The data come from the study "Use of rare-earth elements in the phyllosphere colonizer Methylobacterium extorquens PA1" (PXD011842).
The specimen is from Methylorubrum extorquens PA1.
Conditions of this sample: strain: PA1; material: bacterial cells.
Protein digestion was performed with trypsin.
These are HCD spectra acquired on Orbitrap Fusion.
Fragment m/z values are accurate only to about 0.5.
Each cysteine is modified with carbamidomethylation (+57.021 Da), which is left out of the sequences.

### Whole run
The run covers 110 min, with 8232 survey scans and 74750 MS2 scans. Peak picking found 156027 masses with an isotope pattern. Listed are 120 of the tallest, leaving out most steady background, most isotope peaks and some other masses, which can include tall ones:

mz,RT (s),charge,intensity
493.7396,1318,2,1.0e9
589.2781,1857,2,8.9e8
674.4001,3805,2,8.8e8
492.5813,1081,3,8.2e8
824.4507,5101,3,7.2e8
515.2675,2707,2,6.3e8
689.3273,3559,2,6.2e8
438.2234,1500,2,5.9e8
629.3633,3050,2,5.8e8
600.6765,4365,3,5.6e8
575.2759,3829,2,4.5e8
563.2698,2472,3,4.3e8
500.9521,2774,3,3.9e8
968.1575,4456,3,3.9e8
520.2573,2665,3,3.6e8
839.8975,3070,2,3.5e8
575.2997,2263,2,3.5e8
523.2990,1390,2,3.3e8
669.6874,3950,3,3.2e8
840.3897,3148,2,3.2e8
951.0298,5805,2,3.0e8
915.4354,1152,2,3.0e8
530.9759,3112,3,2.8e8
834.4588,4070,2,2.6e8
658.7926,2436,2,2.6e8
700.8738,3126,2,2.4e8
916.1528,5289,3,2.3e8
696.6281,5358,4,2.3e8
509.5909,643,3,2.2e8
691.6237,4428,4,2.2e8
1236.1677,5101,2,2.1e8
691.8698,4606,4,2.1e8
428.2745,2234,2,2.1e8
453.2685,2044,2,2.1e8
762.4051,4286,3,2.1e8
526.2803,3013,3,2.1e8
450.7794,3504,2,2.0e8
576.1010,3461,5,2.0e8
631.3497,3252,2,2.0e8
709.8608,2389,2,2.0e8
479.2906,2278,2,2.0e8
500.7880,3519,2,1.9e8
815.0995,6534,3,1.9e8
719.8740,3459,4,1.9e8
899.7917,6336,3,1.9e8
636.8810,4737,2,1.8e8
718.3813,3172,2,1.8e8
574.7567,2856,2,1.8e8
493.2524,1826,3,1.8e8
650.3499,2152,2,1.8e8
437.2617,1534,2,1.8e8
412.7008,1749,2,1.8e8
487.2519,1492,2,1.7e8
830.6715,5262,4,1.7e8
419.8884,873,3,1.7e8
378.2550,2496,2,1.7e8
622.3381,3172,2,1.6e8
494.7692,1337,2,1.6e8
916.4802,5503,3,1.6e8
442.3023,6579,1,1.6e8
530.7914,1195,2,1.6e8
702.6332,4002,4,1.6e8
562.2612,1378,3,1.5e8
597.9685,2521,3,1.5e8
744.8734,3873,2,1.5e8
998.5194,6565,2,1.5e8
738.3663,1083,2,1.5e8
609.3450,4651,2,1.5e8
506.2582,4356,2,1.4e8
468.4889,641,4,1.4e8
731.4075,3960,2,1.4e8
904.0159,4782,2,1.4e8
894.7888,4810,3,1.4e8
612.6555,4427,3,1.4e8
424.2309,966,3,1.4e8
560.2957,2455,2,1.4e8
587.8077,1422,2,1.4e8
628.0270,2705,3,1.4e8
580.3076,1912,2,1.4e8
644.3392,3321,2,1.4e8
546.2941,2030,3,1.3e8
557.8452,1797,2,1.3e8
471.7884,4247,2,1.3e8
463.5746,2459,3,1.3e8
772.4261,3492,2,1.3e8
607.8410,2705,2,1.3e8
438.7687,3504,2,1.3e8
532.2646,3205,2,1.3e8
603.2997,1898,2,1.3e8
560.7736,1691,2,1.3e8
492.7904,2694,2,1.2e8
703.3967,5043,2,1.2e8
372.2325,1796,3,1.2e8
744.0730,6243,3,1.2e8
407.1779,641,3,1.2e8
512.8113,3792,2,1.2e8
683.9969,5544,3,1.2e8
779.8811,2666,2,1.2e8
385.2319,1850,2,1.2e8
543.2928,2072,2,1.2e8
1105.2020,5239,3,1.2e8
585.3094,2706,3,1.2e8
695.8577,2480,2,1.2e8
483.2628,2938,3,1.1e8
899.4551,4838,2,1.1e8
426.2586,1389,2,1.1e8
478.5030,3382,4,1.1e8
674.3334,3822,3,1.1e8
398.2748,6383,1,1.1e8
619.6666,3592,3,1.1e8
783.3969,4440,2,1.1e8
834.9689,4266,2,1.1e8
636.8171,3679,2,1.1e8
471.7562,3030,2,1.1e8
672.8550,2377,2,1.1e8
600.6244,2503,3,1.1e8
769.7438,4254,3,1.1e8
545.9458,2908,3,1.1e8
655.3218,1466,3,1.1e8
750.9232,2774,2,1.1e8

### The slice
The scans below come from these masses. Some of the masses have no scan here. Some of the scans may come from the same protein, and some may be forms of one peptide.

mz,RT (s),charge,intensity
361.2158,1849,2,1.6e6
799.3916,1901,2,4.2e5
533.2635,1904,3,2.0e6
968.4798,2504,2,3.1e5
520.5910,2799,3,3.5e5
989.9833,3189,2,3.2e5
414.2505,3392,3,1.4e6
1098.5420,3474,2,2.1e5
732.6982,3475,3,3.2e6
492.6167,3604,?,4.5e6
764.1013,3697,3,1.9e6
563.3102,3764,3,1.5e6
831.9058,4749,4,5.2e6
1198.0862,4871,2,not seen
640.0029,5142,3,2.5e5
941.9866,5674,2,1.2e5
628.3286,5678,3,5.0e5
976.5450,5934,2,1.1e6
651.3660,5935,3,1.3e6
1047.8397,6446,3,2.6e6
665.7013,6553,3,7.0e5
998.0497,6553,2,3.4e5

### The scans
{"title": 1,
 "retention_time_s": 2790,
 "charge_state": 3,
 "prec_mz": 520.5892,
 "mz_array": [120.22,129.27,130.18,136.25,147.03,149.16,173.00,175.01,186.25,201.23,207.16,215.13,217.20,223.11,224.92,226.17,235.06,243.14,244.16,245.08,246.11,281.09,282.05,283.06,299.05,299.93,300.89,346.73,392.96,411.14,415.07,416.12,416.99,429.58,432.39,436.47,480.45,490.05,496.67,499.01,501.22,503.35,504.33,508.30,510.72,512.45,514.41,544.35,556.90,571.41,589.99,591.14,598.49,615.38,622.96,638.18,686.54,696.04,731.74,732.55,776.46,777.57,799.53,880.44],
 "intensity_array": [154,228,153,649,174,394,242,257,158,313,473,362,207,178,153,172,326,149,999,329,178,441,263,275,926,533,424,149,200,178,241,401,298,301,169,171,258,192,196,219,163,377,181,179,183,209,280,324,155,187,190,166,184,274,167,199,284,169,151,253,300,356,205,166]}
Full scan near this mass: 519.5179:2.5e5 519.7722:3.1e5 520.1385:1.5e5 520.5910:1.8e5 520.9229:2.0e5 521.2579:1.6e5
Peak annotations: none
Proposed sequence: unknown

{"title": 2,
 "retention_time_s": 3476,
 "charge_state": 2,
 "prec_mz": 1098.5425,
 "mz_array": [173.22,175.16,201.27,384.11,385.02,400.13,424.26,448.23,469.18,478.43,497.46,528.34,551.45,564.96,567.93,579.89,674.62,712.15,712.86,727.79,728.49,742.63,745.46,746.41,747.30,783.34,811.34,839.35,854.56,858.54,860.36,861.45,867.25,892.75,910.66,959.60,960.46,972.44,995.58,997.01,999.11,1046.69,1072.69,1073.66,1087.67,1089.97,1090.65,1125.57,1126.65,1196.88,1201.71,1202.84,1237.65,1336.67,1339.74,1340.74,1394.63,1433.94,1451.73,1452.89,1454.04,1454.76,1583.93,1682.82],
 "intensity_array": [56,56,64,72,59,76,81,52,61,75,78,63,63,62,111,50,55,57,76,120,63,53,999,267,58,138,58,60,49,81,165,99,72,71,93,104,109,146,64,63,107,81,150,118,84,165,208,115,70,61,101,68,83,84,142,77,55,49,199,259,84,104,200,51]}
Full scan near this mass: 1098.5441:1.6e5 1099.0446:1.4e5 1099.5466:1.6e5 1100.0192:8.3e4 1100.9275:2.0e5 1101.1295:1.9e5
Peak annotations: 175.16 -> y1 +R; 478.43 -> y4 +SSE; 745.46 -> y7 +PAV; 860.36 -> y8 +D; 959.60 -> y9 +V; 1072.69 -> y10 +I; 1201.71 -> y11 +E; 727.79 -> y13^2 +DH; 201.27 -> b2 +SL; 858.54 -> b8; 995.58 -> b9 +H; 1237.65 -> b11 +EI; 1336.67 -> b12 +V; 1451.73 -> b13 +D; 728.49 -> y7-17; 497.46 -> b5-18; 1433.94 -> b13-18; 173.22 -> a2; 746.41 -> y7 isotope; 861.45 -> y8 isotope; 1073.66 -> y10 isotope; 1202.84 -> y11 isotope
Proposed sequence: SLVNTVEDHEIVDPAVSSER
Confidence: confident, 99%
Close rivals: none found

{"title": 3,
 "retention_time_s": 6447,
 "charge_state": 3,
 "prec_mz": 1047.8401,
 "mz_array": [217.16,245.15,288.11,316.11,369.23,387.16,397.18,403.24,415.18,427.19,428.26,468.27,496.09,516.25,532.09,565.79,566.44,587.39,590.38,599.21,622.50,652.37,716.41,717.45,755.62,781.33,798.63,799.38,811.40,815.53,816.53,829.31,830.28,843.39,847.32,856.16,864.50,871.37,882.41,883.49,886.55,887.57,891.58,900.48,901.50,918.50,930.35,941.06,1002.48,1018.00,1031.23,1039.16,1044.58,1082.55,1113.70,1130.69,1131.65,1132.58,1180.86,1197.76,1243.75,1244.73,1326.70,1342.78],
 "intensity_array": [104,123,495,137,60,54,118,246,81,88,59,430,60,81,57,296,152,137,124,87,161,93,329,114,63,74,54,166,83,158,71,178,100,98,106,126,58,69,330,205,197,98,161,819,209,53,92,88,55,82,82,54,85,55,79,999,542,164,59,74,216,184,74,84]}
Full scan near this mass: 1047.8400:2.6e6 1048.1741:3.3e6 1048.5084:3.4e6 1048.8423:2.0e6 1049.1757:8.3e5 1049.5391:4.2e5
Peak annotations: 288.11 -> y2 +LR; 403.24 -> y3 +D; 516.25 -> y4 +L; 587.39 -> y5 +A; 716.41 -> y6 +E; 815.53 -> y7 +V; 886.55 -> y8 +A; 1130.69 -> y10 +PF; 565.79 -> y10^2; 1243.75 -> y11 +L; 622.50 -> y11^2; 1342.78 -> y12 +V; 397.18 -> b4; 468.27 -> b5 +A; 652.37 -> b7 +PS; 799.38 -> b8 +F; 1197.76 -> b12; 1326.70 -> b13 +E; 1113.70 -> y10-17; 781.33 -> b8-18; 882.41 -> b9-18; 891.58 -> b18-18^2; 941.06 -> b19-18^2; 369.23 -> a4; 900.48 -> b18^2 or b9; 717.45 -> y6 isotope; 816.53 -> y7 isotope; 883.49 -> b9-18 isotope; 887.57 -> y8 isotope; 1131.65 -> y10 isotope; 1244.73 -> y11 isotope
Proposed sequence: (fo)-SSGHAPSFTPSLEGDDDAVLPFAVEALDLR
Confidence: leaning, 80%
Close rivals: none found

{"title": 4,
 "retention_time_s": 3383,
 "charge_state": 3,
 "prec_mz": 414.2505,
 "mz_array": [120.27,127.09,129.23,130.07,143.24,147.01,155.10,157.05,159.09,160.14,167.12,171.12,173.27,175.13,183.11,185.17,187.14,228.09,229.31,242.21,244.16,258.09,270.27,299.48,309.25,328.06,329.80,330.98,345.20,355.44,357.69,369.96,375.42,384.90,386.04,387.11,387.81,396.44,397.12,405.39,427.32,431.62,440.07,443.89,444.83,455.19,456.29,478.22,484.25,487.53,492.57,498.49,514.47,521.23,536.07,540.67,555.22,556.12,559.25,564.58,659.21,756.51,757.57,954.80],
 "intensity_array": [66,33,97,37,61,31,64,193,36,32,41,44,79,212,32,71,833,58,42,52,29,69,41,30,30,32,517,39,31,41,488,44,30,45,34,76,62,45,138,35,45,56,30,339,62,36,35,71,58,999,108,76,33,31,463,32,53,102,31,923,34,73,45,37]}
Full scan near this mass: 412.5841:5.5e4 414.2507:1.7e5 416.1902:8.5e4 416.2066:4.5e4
Peak annotations: 175.13 -> y1 +R; 329.80 -> y5^2; 443.89 -> y7^2 +ID; 487.53 -> y8^2 +S; 536.07 -> y9^2 +P; 357.69 -> y9^3; 564.58 -> y10^2 +G; 171.12 -> b2 +LG; 157.05 -> y1-18
Proposed sequence: LGPSIDTILRR
Confidence: confident, 99%
Close rivals: none found

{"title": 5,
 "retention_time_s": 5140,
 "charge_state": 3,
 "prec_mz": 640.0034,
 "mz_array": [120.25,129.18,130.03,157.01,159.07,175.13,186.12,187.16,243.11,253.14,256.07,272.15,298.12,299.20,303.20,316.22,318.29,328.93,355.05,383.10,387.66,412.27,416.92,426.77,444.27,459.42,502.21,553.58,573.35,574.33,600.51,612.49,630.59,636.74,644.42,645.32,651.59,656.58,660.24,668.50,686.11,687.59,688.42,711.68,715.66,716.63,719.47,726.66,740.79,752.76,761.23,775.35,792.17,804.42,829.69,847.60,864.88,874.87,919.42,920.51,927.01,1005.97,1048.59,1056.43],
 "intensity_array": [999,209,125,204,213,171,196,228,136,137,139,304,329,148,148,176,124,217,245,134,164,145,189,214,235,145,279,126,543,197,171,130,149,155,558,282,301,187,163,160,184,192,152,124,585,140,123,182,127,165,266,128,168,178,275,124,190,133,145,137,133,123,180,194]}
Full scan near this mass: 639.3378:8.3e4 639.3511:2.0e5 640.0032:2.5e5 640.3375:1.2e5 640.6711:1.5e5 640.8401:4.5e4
Peak annotations: 175.13 -> y1 +R; 272.15 -> y2 +P; 187.16 -> y3^2 +T; 502.21 -> y4 +E; 573.35 -> y5 +A; 644.42 -> y6 +A; 715.66 -> y7 +A; 919.42 -> y9 +GF; 1048.59 -> y10 +E; 316.22 -> b3 +TTL; 1056.43 -> b11; 298.12 -> b3-18; 120.25 -> immonium F; 574.33 -> y5 isotope; 645.32 -> y6 isotope; 716.63 -> y7 isotope
Proposed sequence: TTLIGAEAIEGFAAAETPR
Confidence: confident, 99%
Close rivals: none found

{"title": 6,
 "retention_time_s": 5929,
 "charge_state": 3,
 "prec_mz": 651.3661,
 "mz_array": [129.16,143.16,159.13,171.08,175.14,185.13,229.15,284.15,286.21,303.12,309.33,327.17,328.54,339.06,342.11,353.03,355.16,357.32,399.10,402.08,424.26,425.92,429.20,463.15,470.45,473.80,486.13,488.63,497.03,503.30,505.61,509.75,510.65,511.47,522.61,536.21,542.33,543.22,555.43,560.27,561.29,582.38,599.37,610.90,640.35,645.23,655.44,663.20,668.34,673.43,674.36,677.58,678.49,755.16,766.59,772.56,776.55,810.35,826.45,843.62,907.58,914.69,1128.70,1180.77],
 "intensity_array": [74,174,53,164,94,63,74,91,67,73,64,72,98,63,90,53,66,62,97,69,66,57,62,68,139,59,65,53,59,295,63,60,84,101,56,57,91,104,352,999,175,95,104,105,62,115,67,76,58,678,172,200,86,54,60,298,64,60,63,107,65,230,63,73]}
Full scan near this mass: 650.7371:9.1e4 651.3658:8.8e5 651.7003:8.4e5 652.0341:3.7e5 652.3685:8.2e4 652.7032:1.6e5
Peak annotations: 175.14 -> y1 +R; 303.12 -> y2 +Q; 402.08 -> y3 +V; 503.30 -> y4 +T; 560.27 -> y5 +G; 673.43 -> y6 +I; 772.56 -> y7 +V; 843.62 -> y8 +A; 914.69 -> y9 +A; 1128.70 -> y11 +TL; 677.58 -> y13^2 +PQ; 171.08 -> b2 +GL; 284.15 -> b3 +L; 399.10 -> b4 +D; 470.45 -> b5 +A; 599.37 -> b6 +E; 555.43 -> b11^2; 1180.77 -> b12 +A; 640.35 -> b13^2 +V; 286.21 -> y2-17; 542.33 -> y5-18; 543.22 -> y5-17; 655.44 -> y6-18; 143.16 -> a2; 561.29 -> y5 isotope; 674.36 -> y6 isotope
Proposed sequence: GLLDAEPQTLAAVIGTVQR
Confidence: confident, 99%
Close rivals: none found

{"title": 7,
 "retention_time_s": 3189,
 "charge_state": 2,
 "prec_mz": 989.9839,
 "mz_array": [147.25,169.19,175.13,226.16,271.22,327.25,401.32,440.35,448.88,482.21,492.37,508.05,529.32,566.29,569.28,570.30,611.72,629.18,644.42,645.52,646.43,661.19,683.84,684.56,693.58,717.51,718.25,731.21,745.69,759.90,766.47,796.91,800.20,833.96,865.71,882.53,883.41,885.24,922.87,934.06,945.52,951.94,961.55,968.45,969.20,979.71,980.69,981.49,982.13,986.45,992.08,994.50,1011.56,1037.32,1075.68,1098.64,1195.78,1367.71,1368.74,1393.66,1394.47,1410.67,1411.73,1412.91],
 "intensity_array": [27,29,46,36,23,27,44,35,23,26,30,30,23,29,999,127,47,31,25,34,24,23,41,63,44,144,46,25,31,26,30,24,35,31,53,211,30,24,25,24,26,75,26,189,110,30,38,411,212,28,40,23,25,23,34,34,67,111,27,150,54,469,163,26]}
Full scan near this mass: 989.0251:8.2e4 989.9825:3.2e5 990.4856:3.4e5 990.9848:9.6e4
Peak annotations: 175.13 -> y1 +R; 401.32 -> y3 +PE; 569.28 -> y5 +PA; 994.50 -> y9; 717.51 -> y13^2; 882.53 -> y17^2; 1410.67 -> b14; 968.45 -> b10-17; 1393.66 -> b14-17; 570.30 -> y5 isotope; 1394.47 -> b14-17 isotope; 1411.73 -> b14 isotope
Proposed sequence: (carb)-GDGSADVVQIRPGDPAPER
Confidence: doubtful, 30%
Close rivals: none found

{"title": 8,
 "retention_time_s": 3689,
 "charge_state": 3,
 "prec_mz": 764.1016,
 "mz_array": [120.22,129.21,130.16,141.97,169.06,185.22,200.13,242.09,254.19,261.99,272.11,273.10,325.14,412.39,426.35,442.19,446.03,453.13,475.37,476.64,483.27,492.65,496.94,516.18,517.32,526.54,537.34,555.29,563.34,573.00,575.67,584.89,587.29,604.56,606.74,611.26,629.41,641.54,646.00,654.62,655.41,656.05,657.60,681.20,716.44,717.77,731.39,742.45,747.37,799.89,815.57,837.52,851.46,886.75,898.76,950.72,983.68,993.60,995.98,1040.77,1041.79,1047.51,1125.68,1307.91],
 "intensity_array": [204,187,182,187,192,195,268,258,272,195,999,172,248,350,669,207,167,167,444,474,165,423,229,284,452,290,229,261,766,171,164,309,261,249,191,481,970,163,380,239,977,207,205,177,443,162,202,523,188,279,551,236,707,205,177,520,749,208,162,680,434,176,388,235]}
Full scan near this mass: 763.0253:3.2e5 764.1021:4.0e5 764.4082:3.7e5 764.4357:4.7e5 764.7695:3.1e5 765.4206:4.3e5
Peak annotations: 629.41 -> y7; 716.44 -> y8 +S; 815.57 -> y9 +V; 886.75 -> y10 +A; 983.68 -> y11 +P; 492.65 -> y11^2; 1040.77 -> y12 +G; 584.89 -> y13^2 +Q; 442.19 -> b4; 851.46 -> b9; 426.35 -> b9^2; 950.72 -> b10 +V; 526.54 -> b11^2 +T; 1307.91 -> b14 +AQG; 654.62 -> b14^2; 129.21 -> y1-18; 200.13 -> y2-18; 1041.79 -> y12 isotope
Proposed sequence: LDGRPAVAAVTAQGPAVSGLAVAAK
Confidence: fairly confident, 90%
Close rivals: none found

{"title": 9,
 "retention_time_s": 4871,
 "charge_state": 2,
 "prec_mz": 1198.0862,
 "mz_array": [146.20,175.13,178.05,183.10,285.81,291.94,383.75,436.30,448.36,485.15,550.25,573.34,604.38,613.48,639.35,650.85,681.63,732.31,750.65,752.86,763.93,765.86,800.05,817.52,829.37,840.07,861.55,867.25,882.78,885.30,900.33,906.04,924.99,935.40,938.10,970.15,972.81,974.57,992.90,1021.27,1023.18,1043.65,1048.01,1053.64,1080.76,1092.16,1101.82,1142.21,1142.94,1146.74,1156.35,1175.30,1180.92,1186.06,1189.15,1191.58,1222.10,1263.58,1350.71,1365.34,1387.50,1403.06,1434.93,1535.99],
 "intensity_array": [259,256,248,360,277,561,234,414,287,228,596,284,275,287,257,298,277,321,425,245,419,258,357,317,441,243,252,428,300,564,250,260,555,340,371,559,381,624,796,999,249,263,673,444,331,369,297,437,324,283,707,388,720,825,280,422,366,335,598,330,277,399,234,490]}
Peak annotations: 175.13 -> y1 +R; 485.15 -> y3 +YF; 613.48 -> y4 +Q; 750.65 -> y5 +H; 1263.58 -> y10; 1350.71 -> y11 +S; 1535.99 -> y13 +GQ; 924.99 -> y16^2 +ALE; 974.57 -> y17^2 +V; 291.94 -> b2 +YQ; 448.36 -> b4 +GV; 1043.65 -> y19-18^2; 900.33 -> b9-17; 1189.15 -> precursor-18^2
Proposed sequence: YQGVVALEGQSLEEAAHQYFR
Confidence: confident, 99%
Close rivals: none found

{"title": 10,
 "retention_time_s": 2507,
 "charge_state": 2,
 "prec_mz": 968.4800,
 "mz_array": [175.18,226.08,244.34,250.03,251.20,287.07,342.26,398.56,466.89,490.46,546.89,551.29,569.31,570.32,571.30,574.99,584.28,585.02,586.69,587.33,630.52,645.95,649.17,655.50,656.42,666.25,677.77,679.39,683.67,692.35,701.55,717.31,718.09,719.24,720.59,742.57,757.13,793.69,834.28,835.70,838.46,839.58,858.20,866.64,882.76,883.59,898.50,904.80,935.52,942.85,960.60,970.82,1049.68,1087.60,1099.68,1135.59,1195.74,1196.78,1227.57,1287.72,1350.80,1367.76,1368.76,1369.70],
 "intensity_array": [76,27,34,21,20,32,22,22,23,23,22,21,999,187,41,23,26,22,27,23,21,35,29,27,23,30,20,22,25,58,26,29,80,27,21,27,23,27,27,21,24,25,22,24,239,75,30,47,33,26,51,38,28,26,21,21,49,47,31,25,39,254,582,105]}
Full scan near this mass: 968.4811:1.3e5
Peak annotations: 175.18 -> y1 +R; 569.31 -> y5; 838.46 -> y8 +PGD; 882.76 -> y17^2; 701.55 -> b8; 1195.74 -> b12; 1367.76 -> b14 +GD; 551.29 -> y5-18; 584.28 -> b7-18; 1350.80 -> b14-17; 570.32 -> y5 isotope
Proposed sequence: GDGSADVVQIRPGDPAPER
Confidence: fairly confident, 90%
Close rivals: none found

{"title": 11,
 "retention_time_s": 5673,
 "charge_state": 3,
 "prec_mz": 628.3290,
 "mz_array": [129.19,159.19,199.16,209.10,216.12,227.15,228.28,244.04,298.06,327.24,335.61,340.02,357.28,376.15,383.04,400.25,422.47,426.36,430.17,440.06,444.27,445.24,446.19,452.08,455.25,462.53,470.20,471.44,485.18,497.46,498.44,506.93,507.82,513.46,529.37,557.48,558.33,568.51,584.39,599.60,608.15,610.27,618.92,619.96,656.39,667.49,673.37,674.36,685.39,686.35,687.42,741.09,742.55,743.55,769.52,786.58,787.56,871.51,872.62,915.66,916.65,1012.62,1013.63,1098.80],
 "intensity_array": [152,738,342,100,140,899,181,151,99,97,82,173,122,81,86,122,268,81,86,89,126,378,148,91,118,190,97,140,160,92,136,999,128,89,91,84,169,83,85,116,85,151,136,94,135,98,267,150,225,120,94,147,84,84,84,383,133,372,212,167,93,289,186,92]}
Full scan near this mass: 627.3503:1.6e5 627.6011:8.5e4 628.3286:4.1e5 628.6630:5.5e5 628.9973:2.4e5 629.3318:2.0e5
Peak annotations: 227.15 -> y2 +HA; 298.06 -> y3 +A; 445.24 -> y4 +F; 558.33 -> y5 +I; 673.37 -> y6 +D; 786.58 -> y7 +I; 1012.62 -> y9 +PE; 506.93 -> y9^2; 216.12 -> b2 +SK; 444.27 -> b4 +LD; 557.48 -> b5 +L; 685.39 -> b7 +AG; 871.51 -> b8 +W; 209.10 -> y2-18; 199.16 -> b2-17; 529.37 -> a5; 159.19 -> immonium W; 446.19 -> y4 isotope; 674.36 -> y6 isotope; 686.35 -> b7 isotope; 787.56 -> y7 isotope; 872.62 -> b8 isotope; 1013.63 -> y9 isotope
Proposed sequence: SKLDLAGWPEIDIFAHA
Confidence: confident, 99%
Close rivals: none found

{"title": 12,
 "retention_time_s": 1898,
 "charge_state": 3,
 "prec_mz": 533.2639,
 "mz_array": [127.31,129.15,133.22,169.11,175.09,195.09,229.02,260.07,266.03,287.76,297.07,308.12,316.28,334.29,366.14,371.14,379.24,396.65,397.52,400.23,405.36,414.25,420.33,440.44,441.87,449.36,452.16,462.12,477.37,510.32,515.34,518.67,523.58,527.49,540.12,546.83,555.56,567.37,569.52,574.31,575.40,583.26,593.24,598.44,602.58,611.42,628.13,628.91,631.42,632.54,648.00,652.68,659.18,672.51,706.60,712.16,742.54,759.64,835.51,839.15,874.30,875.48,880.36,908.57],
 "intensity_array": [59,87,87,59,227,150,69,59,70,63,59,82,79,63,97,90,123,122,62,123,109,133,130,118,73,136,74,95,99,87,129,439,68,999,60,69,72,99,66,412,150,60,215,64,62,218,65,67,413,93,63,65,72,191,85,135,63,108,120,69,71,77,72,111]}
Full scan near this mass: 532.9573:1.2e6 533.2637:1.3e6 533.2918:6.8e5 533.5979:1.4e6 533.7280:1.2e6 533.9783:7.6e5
Peak annotations: 175.09 -> y1 +R; 477.37 -> y4 +SQS; 574.31 -> y5 +P; 287.76 -> y5^2; 631.42 -> y6 +G; 316.28 -> y6^2; 195.09 -> b2 +GH; 308.12 -> b3 +L; 379.24 -> b4 +A; 510.32 -> b5 +M; 611.42 -> b6 +T; 420.33 -> b8^2 +ID; 527.49 -> precursor-18^3; 575.40 -> y5 isotope; 632.54 -> y6 isotope
Proposed sequence: GHLAMTIDQGPSQSR
Confidence: confident, 99%
Close rivals: none found

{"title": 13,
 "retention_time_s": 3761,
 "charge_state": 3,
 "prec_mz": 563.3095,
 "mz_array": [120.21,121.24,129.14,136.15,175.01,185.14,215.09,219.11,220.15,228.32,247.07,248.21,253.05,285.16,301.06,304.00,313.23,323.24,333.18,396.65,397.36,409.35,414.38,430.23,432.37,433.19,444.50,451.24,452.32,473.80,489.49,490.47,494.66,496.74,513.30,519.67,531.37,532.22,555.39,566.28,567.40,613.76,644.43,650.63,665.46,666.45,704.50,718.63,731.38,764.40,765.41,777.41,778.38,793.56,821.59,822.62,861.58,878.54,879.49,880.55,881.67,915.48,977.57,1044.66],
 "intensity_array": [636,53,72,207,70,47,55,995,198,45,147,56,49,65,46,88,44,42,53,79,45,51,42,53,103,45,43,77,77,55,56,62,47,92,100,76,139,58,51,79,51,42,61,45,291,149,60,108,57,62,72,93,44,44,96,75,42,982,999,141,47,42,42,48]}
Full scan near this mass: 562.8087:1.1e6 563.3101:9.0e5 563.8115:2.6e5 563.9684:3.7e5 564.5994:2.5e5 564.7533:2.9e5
Peak annotations: 430.23 -> y4; 531.37 -> y5 +T; 644.43 -> y6 +L; 878.54 -> y8 +AY; 228.32 -> b2 +RA; 513.30 -> b5 +LDG; 1044.66 -> b10; 665.46 -> y13-18^2; 432.37 -> b9-18^2; 129.14 -> a1; 313.23 -> a3; 136.15 -> immonium Y; 532.22 -> y5 isotope
Proposed sequence: RALDGPLSAYLTGPTR
Confidence: fairly confident, 95%
Close rivals: none found

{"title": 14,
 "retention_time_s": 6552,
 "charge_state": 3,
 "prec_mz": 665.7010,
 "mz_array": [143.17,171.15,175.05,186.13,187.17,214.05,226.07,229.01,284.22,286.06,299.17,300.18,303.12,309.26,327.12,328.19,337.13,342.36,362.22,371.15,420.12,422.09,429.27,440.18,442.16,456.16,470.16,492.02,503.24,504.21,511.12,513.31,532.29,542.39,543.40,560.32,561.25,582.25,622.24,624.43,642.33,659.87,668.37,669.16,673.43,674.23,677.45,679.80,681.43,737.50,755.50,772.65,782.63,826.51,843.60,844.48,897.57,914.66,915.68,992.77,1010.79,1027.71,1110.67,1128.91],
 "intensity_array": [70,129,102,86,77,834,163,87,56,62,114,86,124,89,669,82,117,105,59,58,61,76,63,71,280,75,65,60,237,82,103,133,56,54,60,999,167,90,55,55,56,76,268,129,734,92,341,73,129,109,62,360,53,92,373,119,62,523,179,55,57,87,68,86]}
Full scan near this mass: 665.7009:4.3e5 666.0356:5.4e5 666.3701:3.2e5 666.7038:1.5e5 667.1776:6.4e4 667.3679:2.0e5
Compared with scan 6, the neutral mass is about 43.00 Da heavier. Shared peaks include that scan's y4, y5, y6, y7, y8, y9, y11 and y13^2. Shifted by that mass: scan 6's b2 to 214.05, b3 to 327.12, b4 to 442.16, b5 to 513.31, b6 to 642.33.
Peak annotations: 175.05 -> y1 +R; 303.12 -> y2 +Q; 503.24 -> y4 +TV; 560.32 -> y5 +G; 673.43 -> y6 +I; 337.13 -> y6^2; 772.65 -> y7 +V; 843.60 -> y8 +A; 914.66 -> y9 +A; 1027.71 -> y10 +L; 1128.91 -> y11 +T; 677.45 -> y13^2 +PQ; 214.05 -> b2 +(carb)-GL; 327.12 -> b3 +L; 442.16 -> b4 +D; 513.31 -> b5 +A; 642.33 -> b6 +E; 286.06 -> y2-17; 542.39 -> y5-18; 543.40 -> y5-17; 755.50 -> y7-17; 897.57 -> y9-17; 1110.67 -> y11-18; 668.37 -> y13-18^2; 309.26 -> b3-18; 624.43 -> b6-18; 532.29 -> b10-18^2; 186.13 -> a2; 299.17 -> a3; 659.87 -> precursor-18^3; 504.21 -> y4 isotope; 561.25 -> y5 isotope; 844.48 -> y8 isotope; 915.68 -> y9 isotope
Proposed sequence: (carb)-GLLDAEPQTLAAVIGTVQR
Confidence: fairly confident, 85%
Close rivals: none found

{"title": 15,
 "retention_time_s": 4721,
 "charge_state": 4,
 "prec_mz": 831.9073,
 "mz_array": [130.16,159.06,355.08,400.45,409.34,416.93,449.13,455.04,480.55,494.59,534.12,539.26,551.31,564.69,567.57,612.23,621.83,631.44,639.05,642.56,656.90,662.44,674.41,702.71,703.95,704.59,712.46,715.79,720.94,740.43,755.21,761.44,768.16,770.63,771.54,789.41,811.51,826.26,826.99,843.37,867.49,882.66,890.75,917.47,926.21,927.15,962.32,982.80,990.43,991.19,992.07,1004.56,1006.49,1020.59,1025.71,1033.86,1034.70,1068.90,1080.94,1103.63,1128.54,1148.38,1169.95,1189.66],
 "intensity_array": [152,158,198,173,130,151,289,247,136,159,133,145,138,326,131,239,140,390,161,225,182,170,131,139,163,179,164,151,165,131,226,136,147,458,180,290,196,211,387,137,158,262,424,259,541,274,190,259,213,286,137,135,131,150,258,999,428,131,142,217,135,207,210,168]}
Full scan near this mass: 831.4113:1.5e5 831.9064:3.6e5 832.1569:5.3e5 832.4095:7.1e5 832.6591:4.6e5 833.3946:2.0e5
Peak annotations: 704.59 -> y6; 409.34 -> y7^2 +L; 1189.66 -> y11; 712.46 -> y13^2 +YA; 890.75 -> y16^2 +QID; 926.21 -> y17^2 +A; 990.43 -> y18^2 +Q; 1033.86 -> y19^2 +S; 674.41 -> b6; 917.47 -> b8 +WG; 843.37 -> b7-17; 1128.54 -> b11-18; 159.06 -> immonium W
Proposed sequence: QQQSSDWGAGTLSQAQIDYAASDVLHLHAAR
Confidence: fairly confident, 90%
Close rivals: none found

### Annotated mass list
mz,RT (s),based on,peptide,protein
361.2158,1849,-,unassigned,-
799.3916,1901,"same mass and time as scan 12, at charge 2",GHLAMTIDQGPSQSR,Hsp33 family molecular chaperone (A0A1S1P5E0)
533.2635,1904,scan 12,GHLAMTIDQGPSQSR,Hsp33 family molecular chaperone (A0A1S1P5E0)
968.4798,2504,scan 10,GDGSADVVQIRPGDPAPER,Ribonuclease D (A0AAX3W990)
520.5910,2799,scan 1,unassigned,-
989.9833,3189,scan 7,(carb)-GDGSADVVQIRPGDPAPER (only a guess),"Ribonuclease D (A0AAX3W990), if the peptide is right"
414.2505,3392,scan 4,LGPSIDTILRR,Hsp33 family molecular chaperone (A0A1S1P5E0)
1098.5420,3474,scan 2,SLVNTVEDHEIVDPAVSSER,Hsp33 family molecular chaperone (A0A1S1P5E0)
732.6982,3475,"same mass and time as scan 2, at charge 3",SLVNTVEDHEIVDPAVSSER,Hsp33 family molecular chaperone (A0A1S1P5E0)
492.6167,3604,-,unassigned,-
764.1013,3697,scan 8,LDGRPAVAAVTAQGPAVSGLAVAAK,Uncharacterized protein (A0A2N9AK74)
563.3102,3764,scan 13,RALDGPLSAYLTGPTR,Uncharacterized protein (A0A2N9AK74)
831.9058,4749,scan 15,QQQSSDWGAGTLSQAQIDYAASDVLHLHAAR,Ribonuclease D (A0AAX3W990)
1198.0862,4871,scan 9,YQGVVALEGQSLEEAAHQYFR,Hsp33 family molecular chaperone (A0A1S1P5E0)
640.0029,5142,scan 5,TTLIGAEAIEGFAAAETPR,Uncharacterized protein (A0A2N9AK74)
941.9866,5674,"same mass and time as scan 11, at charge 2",SKLDLAGWPEIDIFAHA,Ribonuclease D (A0AAX3W990)
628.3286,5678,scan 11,SKLDLAGWPEIDIFAHA,Ribonuclease D (A0AAX3W990)
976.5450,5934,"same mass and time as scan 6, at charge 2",GLLDAEPQTLAAVIGTVQR,HIT family protein (A0A1S1P5V0)
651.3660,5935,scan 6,GLLDAEPQTLAAVIGTVQR,HIT family protein (A0A1S1P5V0)
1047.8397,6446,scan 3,(fo)-SSGHAPSFTPSLEGDDDAVLPFAVEALDLR (uncertain),"Hsp33 family molecular chaperone (A0A1S1P5E0), if the peptide is right"
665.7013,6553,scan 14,(carb)-GLLDAEPQTLAAVIGTVQR,HIT family protein (A0A1S1P5V0)
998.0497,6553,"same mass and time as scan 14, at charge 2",(carb)-GLLDAEPQTLAAVIGTVQR,HIT family protein (A0A1S1P5V0)

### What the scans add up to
- Scans 2, 4, 9 and 12: 4 peptides of Hsp33 family molecular chaperone (BK022_00675, A0A1S1P5E0, Methylorubrum extorquens). These scans cover residues 37-47, 128-163 and 236-255 of its 335 residues. Scan 3 may belong here too.
- Scans 5, 8 and 13: 3 peptides of Uncharacterized protein (TK0001_1136, A0A2N9AK74, Methylorubrum extorquens). These scans cover residues 102-120, 128-143 and 197-221 of its 383 residues.
- Scans 10, 11 and 15: 3 peptides of Ribonuclease D (KEC54_14155, A0AAX3W990, Methylorubrum extorquens). These scans cover residues 49-67, 136-166 and 193-209 of its 209 residues. Scan 7 may belong here too.